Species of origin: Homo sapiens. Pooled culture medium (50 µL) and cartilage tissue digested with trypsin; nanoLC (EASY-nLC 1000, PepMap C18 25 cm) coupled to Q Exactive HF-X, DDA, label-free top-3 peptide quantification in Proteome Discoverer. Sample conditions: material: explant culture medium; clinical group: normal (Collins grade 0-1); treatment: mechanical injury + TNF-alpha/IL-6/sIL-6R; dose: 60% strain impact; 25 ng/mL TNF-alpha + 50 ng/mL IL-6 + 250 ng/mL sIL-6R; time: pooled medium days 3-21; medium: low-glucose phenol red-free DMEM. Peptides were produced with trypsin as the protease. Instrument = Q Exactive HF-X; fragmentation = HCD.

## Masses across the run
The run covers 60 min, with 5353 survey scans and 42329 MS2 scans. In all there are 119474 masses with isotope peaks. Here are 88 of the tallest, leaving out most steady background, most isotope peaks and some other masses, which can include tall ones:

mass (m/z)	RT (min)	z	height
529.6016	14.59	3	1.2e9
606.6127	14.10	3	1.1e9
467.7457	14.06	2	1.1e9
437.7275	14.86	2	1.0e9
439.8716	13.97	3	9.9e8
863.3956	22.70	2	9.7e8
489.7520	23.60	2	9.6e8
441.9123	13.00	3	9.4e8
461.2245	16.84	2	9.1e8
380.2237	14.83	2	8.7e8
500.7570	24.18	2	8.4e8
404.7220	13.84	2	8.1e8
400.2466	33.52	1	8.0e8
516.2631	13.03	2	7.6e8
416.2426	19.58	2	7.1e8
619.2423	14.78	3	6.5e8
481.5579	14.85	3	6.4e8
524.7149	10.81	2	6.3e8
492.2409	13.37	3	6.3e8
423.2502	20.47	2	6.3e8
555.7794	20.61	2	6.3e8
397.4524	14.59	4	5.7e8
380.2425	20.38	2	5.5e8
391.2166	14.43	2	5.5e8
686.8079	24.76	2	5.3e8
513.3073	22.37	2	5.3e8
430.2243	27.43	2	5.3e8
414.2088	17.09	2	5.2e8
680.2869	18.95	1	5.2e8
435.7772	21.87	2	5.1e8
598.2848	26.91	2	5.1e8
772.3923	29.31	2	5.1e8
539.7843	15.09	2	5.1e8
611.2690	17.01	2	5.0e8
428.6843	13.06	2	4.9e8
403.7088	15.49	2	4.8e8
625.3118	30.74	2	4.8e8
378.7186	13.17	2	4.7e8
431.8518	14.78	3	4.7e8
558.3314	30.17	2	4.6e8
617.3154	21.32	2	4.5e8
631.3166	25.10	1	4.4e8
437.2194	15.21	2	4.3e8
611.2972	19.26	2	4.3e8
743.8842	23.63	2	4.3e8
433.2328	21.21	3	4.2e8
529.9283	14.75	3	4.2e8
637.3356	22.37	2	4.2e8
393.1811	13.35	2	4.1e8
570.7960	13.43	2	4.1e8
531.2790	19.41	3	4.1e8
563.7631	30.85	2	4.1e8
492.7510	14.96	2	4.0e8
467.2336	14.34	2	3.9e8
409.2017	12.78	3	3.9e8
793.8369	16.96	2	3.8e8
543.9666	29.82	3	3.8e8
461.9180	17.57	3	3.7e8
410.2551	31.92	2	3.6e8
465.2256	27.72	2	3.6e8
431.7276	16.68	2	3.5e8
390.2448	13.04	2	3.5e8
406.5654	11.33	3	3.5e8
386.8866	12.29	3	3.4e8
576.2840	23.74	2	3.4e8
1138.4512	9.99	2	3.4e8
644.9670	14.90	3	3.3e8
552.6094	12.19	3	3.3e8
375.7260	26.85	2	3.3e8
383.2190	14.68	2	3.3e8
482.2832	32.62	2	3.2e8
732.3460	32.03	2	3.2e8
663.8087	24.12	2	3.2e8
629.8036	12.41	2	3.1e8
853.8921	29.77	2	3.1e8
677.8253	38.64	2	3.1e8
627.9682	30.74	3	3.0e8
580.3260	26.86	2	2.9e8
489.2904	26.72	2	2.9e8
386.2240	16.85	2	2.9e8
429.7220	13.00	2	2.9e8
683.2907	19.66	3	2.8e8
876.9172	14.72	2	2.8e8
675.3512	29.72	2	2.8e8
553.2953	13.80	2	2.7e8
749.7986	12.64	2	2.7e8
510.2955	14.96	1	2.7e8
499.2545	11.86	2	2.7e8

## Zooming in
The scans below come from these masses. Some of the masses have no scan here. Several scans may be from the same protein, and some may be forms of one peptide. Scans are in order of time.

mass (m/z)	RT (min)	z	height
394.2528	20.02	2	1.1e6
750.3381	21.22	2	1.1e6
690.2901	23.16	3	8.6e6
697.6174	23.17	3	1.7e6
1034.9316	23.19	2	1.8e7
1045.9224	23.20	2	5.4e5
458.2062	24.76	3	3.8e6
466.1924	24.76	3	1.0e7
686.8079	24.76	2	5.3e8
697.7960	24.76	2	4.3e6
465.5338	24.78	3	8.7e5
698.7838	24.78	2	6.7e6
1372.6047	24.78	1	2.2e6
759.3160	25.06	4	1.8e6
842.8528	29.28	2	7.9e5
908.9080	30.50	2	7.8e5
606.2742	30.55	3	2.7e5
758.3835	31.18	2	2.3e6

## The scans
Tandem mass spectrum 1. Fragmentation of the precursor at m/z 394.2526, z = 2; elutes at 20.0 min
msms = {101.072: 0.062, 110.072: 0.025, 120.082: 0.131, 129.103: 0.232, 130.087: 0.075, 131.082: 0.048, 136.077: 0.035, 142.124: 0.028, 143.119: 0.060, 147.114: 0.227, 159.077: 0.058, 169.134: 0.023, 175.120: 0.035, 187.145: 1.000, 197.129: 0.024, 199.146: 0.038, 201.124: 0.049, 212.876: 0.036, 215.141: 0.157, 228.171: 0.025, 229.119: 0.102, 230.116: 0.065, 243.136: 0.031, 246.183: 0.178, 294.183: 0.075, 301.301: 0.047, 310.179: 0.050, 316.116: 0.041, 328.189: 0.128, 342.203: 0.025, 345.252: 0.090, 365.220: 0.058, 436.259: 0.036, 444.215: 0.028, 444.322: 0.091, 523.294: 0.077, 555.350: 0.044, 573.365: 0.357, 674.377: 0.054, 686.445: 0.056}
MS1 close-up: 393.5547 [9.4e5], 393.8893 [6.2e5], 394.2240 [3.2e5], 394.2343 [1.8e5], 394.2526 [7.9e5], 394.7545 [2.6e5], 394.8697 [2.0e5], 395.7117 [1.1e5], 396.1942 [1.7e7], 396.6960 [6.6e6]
Peaks accounted for: 147.114 y1 +K | 246.183 y2 +V | 345.252 y3 +V | 444.322 y4 +V | 573.365 y5 +E | 686.445 y6 +L | 215.141 b2 +TL | 129.103 y1-H2O | 130.087 y1-NH3 | 228.171 y2-H2O | 555.350 y5-H2O | 197.129 b2-H2O | 187.145 a2 | 199.146 VV internal | 201.124 EV-CO internal | 229.119 EV internal | 243.136 LE internal | 310.179 EVV-H2O internal | 328.189 EVV internal | 342.203 LEV internal
Rank 1: TLEVVVK
ID confidence: 0.99
From: Aggrecan core protein (ACAN, P16112)

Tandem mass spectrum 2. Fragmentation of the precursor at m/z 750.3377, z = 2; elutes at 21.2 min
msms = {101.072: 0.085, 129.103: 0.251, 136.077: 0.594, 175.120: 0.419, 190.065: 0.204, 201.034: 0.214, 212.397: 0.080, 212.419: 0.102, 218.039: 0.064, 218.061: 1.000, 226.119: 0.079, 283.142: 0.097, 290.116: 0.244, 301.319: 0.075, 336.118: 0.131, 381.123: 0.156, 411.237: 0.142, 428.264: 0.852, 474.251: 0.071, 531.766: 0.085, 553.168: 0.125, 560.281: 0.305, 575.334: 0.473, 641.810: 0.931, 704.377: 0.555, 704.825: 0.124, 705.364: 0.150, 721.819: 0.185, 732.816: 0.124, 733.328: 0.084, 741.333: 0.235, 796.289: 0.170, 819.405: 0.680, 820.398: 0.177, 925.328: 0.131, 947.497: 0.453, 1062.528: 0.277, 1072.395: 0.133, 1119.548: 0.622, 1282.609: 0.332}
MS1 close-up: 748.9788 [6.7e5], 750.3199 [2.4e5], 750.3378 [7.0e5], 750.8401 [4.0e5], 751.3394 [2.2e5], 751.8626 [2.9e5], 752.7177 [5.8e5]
Peaks accounted for: 175.120 y1 +R | 428.264 y4 +PGV | 575.334 y5 +F | 704.377 y6 +E | 819.405 y7 +D | 947.497 y8 +K | 474.251 y8++ | 1062.528 y9 +D | 531.766 y9++ | 1119.548 y10 +G | 560.281 y10++ | 1282.609 y11 +Y | 641.810 y11++ | 721.819 y12++ +C(+57.02) | 218.061 b2 +GC(+57.02) | 381.123 b3 +Y | 553.168 b5 +GD | 796.289 b7 +KD | 925.328 b8 +E | 1072.395 b9 +F | 411.237 y4-NH3 | 190.065 a2 | 741.333 prec-H2O++ | 336.118 YGD internal | 136.077 immonium Y
Rank 1: GC(+57.02)YGDKDEFPGVR
ID confidence: 0.99
From: Aggrecan core protein (ACAN, P16112)

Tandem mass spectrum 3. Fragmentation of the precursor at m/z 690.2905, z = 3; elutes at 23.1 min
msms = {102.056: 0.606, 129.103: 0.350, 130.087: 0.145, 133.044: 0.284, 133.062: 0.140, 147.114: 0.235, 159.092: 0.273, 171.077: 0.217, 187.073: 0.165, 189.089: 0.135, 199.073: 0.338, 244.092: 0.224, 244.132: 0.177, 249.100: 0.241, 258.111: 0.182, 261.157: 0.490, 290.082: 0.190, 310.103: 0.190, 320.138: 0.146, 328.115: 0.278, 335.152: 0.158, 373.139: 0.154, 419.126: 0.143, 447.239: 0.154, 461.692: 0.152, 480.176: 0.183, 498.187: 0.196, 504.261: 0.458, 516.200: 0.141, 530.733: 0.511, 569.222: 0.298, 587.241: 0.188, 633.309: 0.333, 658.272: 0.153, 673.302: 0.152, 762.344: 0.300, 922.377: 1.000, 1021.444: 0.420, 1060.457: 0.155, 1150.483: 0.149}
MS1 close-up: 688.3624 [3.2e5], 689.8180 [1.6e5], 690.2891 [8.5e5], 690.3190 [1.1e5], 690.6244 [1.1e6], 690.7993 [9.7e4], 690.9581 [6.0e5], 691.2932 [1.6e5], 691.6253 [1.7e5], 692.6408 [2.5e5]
Peaks accounted for: 147.114 y1 +K | 261.157 y2 +N | 447.239 y3 +W | 504.261 y4 +G | 633.309 y5 +E | 762.344 y6 +E | 922.377 y7 +C(+57.02) | 461.692 y7++ | 1021.444 y8 +V | 1150.483 y9 +E | 129.103 y1-H2O | 130.087 y1-NH3 | 244.132 y2-NH3 | 199.073 b2-H2O | 328.115 b3-H2O | 516.200 b5-H2O | 587.241 b6-H2O | 658.272 b7-H2O | 102.056 a1 | 189.089 a2 | 187.073 AD internal | 244.092 DQ internal | 258.111 QE internal | 290.082 C(+57.02)E internal | 373.139 DQE internal | 419.126 C(+57.02)EE internal | 133.044 immonium C(cam) | 159.092 immonium W
Rank 1: ESESTAADQEVC(+57.02)EEGWNK
ID confidence: 0.99
From: a variant or close relative of Aggrecan core protein (ACAN, P16112)

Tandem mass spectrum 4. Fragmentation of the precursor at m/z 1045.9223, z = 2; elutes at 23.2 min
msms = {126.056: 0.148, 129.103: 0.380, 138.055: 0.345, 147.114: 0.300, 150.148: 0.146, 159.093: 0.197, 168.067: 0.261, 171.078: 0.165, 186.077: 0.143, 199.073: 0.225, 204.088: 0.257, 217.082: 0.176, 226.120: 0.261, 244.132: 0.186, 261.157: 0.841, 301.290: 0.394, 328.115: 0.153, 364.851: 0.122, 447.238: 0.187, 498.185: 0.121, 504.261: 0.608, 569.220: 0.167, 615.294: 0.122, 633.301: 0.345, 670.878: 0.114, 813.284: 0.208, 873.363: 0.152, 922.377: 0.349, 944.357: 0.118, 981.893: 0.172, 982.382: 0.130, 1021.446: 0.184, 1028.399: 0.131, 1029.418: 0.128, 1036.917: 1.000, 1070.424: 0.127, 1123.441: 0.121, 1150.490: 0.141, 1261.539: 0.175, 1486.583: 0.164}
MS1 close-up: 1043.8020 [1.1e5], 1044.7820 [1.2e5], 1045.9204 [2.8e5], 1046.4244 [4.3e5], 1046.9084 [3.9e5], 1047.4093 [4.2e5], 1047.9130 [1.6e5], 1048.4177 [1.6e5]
Against scan 3, the neutral mass is about 21.98 Da heavier. The peaks in common include that scan's y1, y2, y3, y4, y5, y7, y8 and y9.
Peaks accounted for: 147.114 y1 +K | 261.157 y2 +N | 447.238 y3 +W | 504.261 y4 +G | 633.301 y5 +E | 922.377 y7 +C(+57.02)E | 1021.446 y8 +V | 1150.490 y9 +E | 1486.583 y12 +AD(+21.98)Q | 873.363 y15++ +STA | 217.082 b2 +ES | 813.284 b8 | 129.103 y1-H2O | 244.132 y2-NH3 | 615.294 y5-H2O | 199.073 b2-H2O | 328.115 b3-H2O | 1036.917 prec-H2O++ | 159.093 immonium W
Rank 1: ESESTAADQEVC(+57.02)EEGWNK and a sodium ion in place of a proton (+21.982 Da), position not fixed by the fragments
ID confidence: 0.90
From: a variant or close relative of Aggrecan core protein (ACAN, P16112)

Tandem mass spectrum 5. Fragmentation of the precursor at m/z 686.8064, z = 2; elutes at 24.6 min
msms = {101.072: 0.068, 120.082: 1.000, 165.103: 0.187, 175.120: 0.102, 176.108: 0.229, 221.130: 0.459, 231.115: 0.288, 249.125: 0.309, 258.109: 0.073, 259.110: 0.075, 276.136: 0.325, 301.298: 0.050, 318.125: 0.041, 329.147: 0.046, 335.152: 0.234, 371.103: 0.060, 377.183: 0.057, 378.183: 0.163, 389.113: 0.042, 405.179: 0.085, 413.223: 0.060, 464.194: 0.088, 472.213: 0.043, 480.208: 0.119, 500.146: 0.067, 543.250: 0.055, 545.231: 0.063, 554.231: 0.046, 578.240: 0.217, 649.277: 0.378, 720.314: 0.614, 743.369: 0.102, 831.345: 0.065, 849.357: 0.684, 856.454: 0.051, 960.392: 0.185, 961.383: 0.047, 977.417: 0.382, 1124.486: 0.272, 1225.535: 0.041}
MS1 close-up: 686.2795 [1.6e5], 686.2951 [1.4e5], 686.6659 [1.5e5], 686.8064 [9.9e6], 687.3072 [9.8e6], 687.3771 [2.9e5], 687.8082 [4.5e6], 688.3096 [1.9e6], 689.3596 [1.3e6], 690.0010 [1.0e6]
Peaks accounted for: 175.120 y1 +R | 335.152 y2 +C(+57.02) | 464.194 y3 +E | 578.240 y4 +N | 649.277 y5 +A | 720.314 y6 +A | 849.357 y7 +E | 977.417 y8 +Q | 1124.486 y9 +F | 1225.535 y10 +T | 249.125 b2 +FT | 318.125 y2-NH3 | 831.345 y7-H2O | 960.392 y8-NH3 | 480.208 y8-H2O++ | 554.231 y9-NH3++ | 231.115 b2-H2O | 378.183 b3-H2O | 221.130 a2 | 258.109 QE internal | 276.136 FQ internal | 329.147 QEA internal | 377.183 TFQ internal | 405.179 FQE internal | 101.072 immonium Q | 120.082 immonium F
Rank 1: FTFQEAANEC(+57.02)R
ID confidence: 0.99
From: Aggrecan core protein (ACAN, P16112)

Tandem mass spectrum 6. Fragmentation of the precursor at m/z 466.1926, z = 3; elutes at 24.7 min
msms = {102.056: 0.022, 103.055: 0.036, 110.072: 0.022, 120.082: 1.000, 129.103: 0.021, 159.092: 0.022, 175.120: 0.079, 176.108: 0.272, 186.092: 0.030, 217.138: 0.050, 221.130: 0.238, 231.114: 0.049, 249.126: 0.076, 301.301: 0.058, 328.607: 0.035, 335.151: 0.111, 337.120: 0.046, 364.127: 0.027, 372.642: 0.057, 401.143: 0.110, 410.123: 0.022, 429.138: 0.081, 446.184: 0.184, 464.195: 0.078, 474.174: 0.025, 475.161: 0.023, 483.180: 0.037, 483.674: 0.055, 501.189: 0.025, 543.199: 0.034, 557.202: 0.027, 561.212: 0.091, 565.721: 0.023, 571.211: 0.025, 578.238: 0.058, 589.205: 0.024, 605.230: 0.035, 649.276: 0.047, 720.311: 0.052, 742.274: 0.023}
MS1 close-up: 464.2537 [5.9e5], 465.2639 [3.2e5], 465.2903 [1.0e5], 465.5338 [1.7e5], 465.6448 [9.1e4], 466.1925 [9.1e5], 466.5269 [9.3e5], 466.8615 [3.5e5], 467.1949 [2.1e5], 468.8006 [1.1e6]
Against scan 5, this peptide measures about 23.96 Da heavier. Shared peaks include scan 5's b2, y1, y2, y3, y4, y5 and y6.
Peaks accounted for: 175.120 y1 +R | 335.151 y2 +C(+57.02) | 464.195 y3 +E | 578.238 y4 +N | 649.276 y5 +A | 720.311 y6 +A | 501.189 y8++ +QE(+23.96) | 249.126 b2 +FT | 446.184 y3-H2O | 561.212 y4-NH3 | 565.721 y9-H2O++ | 231.114 b2-H2O | 221.130 a2 | 429.138 FQE(+23.96) internal | 475.161 ANEC(+57.02) internal | 102.056 immonium E | 120.082 immonium F
Rank 1: FTFQEAANEC(+57.02)R, carrying an aluminium ion in place of three protons (+23.958 Da) at an undetermined site
ID confidence: 0.90
From: Aggrecan core protein (ACAN, P16112)

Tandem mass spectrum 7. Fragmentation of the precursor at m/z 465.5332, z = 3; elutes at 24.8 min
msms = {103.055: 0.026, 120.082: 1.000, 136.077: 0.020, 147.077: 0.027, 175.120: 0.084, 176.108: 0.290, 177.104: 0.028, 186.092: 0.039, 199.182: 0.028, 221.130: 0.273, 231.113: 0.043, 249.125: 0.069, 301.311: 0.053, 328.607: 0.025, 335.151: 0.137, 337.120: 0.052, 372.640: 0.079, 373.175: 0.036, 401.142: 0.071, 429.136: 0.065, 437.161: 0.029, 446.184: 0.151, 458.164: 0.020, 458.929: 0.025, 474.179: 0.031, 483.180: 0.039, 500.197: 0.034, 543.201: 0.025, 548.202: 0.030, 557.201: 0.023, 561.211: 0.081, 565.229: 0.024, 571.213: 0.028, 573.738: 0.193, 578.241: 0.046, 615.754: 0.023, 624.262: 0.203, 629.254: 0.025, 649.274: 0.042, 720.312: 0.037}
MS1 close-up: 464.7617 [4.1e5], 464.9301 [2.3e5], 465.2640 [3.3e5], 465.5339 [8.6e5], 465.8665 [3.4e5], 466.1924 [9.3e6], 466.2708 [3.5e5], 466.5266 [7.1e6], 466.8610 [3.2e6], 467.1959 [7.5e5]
Against scan 5, the neutral mass is about 21.98 Da heavier. Recurring here: scan 5's b2, y1, y2, y4, y5 and y6.
Peaks accounted for: 175.120 y1 +R | 335.151 y2 +C(+57.02) | 578.241 y4 +NE | 649.274 y5 +A | 720.312 y6 +A | 573.738 y9++ +FQE(+21.98) | 624.262 y10++ +T | 249.125 b2 +FT | 446.184 y3-H2O | 561.211 y4-NH3 | 565.229 y9-NH3++ | 615.754 y10-NH3++ | 231.113 b2-H2O | 221.130 a2 | 120.082 immonium F
Rank 1: FTFQEAANEC(+57.02)R and a sodium ion in place of a proton (+21.982 Da), position not fixed by the fragments
ID confidence: 0.90
From: Aggrecan core protein (ACAN, P16112)

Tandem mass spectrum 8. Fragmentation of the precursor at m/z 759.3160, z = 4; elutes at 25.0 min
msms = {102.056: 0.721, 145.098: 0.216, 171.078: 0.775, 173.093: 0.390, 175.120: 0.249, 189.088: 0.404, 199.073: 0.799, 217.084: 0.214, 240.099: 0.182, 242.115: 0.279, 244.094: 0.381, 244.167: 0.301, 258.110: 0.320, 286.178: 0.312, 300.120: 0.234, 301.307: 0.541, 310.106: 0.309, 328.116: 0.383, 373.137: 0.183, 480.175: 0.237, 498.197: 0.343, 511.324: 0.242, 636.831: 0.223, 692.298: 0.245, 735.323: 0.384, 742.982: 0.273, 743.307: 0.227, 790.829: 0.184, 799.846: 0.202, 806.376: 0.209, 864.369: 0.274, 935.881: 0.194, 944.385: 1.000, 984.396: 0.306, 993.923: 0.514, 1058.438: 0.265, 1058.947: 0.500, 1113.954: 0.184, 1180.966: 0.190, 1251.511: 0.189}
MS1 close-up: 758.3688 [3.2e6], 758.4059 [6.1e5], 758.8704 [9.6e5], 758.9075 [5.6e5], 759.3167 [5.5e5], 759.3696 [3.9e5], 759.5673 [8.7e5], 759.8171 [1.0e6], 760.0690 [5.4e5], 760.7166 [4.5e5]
Peaks accounted for: 175.120 y1 +R | 692.298 y5 | 984.396 y7 +YQ(+0.98) | 735.323 y11++ | 799.846 y12++ +E | 864.369 y13++ +E | 944.385 y14++ +C(+57.02) | 993.923 y15++ +V | 1058.438 y16++ +E | 217.084 b2 +ES | 790.829 y12-H2O++ | 935.881 y14-NH3++ | 1113.954 y17-NH3++ | 199.073 b2-H2O | 328.116 b3-H2O | 102.056 a1 | 189.088 a2 | 145.098 TA-CO internal | 173.093 TA internal | 240.099 QE-H2O internal | 244.094 DQ internal | 258.110 QE internal | 373.137 DQE internal | 1058.947 y16++ isotope
Rank 1: ESESTAADQEVC(+57.02)EEGWNKYQ(+0.98)GHC(+57.02)YR
ID confidence: 0.70
Could also be: ESESTAADQEVC(+57.02)EEGWN(+0.98)KYQGHC(+57.02)YR 0.20
The site of the modification is ambiguous.
From: a variant or close relative of Aggrecan core protein (ACAN, P16112)

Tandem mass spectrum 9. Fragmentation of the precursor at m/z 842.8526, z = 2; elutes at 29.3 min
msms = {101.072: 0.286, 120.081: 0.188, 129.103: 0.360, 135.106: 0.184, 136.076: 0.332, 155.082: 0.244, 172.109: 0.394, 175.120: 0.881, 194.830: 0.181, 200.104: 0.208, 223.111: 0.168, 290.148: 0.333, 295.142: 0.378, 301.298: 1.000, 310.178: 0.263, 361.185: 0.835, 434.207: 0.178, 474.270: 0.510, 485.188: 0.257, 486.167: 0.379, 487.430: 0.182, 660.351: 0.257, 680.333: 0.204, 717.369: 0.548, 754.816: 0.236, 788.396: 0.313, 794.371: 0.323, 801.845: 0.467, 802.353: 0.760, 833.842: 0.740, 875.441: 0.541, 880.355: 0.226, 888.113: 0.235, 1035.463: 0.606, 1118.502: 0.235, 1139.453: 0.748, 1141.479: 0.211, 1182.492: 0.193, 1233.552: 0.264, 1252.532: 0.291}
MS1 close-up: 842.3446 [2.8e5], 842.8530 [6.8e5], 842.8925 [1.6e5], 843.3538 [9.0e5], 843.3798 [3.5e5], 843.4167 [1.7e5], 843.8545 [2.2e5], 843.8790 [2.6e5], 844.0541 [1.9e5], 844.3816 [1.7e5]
Peaks accounted for: 175.120 y1 +R | 290.148 y2 +D | 361.185 y3 +A | 474.270 y4 +L | 660.351 y5 +W | 717.369 y6 +G | 788.396 y7 +A | 875.441 y8 +S | 1035.463 y9 +C(+57.02) | 1182.492 y10 +M(+15.99) | 200.104 b2 +QA | 485.188 b5-H2O | 486.167 b5-NH3 | 101.072 a1 | 172.109 a2 | 833.842 prec-H2O++
Rank 1: QAGMDM(+15.99)C(+57.02)SAGWLADR
ID confidence: 0.99
From: Aggrecan core protein (ACAN, P16112)

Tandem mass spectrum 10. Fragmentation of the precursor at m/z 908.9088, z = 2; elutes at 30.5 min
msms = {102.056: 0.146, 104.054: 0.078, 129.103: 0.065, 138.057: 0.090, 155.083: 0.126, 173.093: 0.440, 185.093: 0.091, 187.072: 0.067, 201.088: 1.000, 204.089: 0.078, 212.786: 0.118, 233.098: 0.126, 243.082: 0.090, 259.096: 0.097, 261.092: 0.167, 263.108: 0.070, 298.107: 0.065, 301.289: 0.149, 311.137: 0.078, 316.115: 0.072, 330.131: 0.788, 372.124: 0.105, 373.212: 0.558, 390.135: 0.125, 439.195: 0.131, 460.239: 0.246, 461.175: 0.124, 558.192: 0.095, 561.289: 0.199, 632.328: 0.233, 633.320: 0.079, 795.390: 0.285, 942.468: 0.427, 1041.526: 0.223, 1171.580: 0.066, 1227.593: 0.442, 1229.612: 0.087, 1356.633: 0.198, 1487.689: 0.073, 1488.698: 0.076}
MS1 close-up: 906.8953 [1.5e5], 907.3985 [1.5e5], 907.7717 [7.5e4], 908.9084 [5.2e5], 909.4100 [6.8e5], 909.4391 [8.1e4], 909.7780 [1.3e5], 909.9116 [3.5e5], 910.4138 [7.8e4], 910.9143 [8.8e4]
Peaks accounted for: 373.212 y3 +PEK | 460.239 y4 +S | 561.289 y5 +T | 632.328 y6 +A | 795.390 y7 +Y | 942.468 y8 +F | 1041.526 y9 +V | 1227.593 y11 +GE | 1356.633 y12 +E | 1487.689 y13 +M | 201.088 b2 +AE | 330.131 b3 +E | 461.175 b4 +M | 129.103 y1-H2O | 173.093 a2 | 185.093 SP internal | 187.072 EG internal | 233.098 EM-CO internal | 243.082 EM-H2O internal | 259.096 EE internal | 261.092 EM internal | 298.107 EGE-H2O internal | 316.115 EGE internal | 372.124 EEM-H2O internal | 390.135 EEM internal | 102.056 immonium E | 104.054 immonium M | 1488.698 y13 isotope
Rank 1: AEEMEGEVFYATSPEK
ID confidence: 0.99
From: Aggrecan core protein (ACAN, P16112)

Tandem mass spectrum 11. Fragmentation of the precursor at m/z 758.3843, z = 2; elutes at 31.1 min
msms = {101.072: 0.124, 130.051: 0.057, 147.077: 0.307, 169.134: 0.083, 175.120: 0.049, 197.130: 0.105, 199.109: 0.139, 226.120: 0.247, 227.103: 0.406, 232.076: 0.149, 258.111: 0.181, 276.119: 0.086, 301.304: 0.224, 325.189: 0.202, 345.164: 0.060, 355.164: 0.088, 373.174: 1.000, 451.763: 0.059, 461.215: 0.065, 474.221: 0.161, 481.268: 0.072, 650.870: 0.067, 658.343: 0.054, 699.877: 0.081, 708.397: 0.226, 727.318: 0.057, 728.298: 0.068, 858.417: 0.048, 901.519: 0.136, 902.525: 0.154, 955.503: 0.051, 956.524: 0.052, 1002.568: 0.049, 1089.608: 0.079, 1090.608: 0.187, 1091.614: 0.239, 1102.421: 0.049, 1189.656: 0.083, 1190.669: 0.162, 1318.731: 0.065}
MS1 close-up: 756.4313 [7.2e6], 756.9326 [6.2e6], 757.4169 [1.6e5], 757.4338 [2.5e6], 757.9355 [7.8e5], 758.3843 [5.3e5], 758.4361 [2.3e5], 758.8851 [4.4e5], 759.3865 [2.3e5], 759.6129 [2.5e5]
Peaks accounted for: 147.077 y1 +Q | 276.119 y2 +E | 373.174 y3 +P | 474.221 y4 +T | 658.343 y6 +IA | 232.076 b2 +AC(+57.02) | 345.164 b3 +L | 858.417 b8 | 130.051 y1-NH3 | 258.111 y2-H2O | 355.164 y3-H2O | 727.318 b7-H2O | 199.109 TP internal | 227.103 PE internal | 101.072 immonium Q
Rank 1: AC(+57.02)LQNSAIIATPEQ
ID confidence: 0.99
From: Aggrecan core protein (ACAN, P16112)

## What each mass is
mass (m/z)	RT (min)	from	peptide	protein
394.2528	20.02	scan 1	TLEVVVK	ACAN
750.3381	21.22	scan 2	GC(+57.02)YGDKDEFPGVR	ACAN
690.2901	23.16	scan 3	ESESTAADQEVC(+57.02)EEGWNK	a variant or close relative of ACAN
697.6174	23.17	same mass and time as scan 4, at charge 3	ESESTAADQEVC(+57.02)EEGWNK with a sodium ion in place of a proton (+21.982 Da) (unlocalised)	a variant or close relative of ACAN
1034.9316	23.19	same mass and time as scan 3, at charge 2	ESESTAADQEVC(+57.02)EEGWNK	a variant or close relative of ACAN
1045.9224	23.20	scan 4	ESESTAADQEVC(+57.02)EEGWNK and a sodium ion in place of a proton (+21.982 Da), position not fixed by the fragments	a variant or close relative of ACAN
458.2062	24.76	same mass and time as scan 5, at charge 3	FTFQEAANEC(+57.02)R	ACAN
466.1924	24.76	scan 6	FTFQEAANEC(+57.02)R, carrying an aluminium ion in place of three protons (+23.958 Da) at an undetermined site	ACAN
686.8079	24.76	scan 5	FTFQEAANEC(+57.02)R	ACAN
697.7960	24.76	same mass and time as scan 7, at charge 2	FTFQEAANEC(+57.02)R, carrying a sodium ion in place of a proton (+21.982 Da) at an undetermined site	ACAN
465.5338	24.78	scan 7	FTFQEAANEC(+57.02)R, carrying a sodium ion in place of a proton (+21.982 Da) at an undetermined site	ACAN
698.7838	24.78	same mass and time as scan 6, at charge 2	FTFQEAANEC(+57.02)R with an aluminium ion in place of three protons (+23.958 Da) (unlocalised)	ACAN
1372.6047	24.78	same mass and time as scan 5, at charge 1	FTFQEAANEC(+57.02)R	ACAN
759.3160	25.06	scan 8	ESESTAADQEVC(+57.02)EEGWNKYQ(+0.98)GHC(+57.02)YR (site uncertain)	a variant or close relative of ACAN
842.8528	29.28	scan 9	QAGMDM(+15.99)C(+57.02)SAGWLADR	ACAN
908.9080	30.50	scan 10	AEEMEGEVFYATSPEK	ACAN
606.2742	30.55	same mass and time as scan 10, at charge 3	AEEMEGEVFYATSPEK	ACAN
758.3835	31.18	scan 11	AC(+57.02)LQNSAIIATPEQ	ACAN

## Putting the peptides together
- Scans 1, 2, 3, 4, 5, 6, 7, 8, 9, 10 and 11: 8 peptides of Aggrecan core protein (ACAN, P16112) or of its close relatives.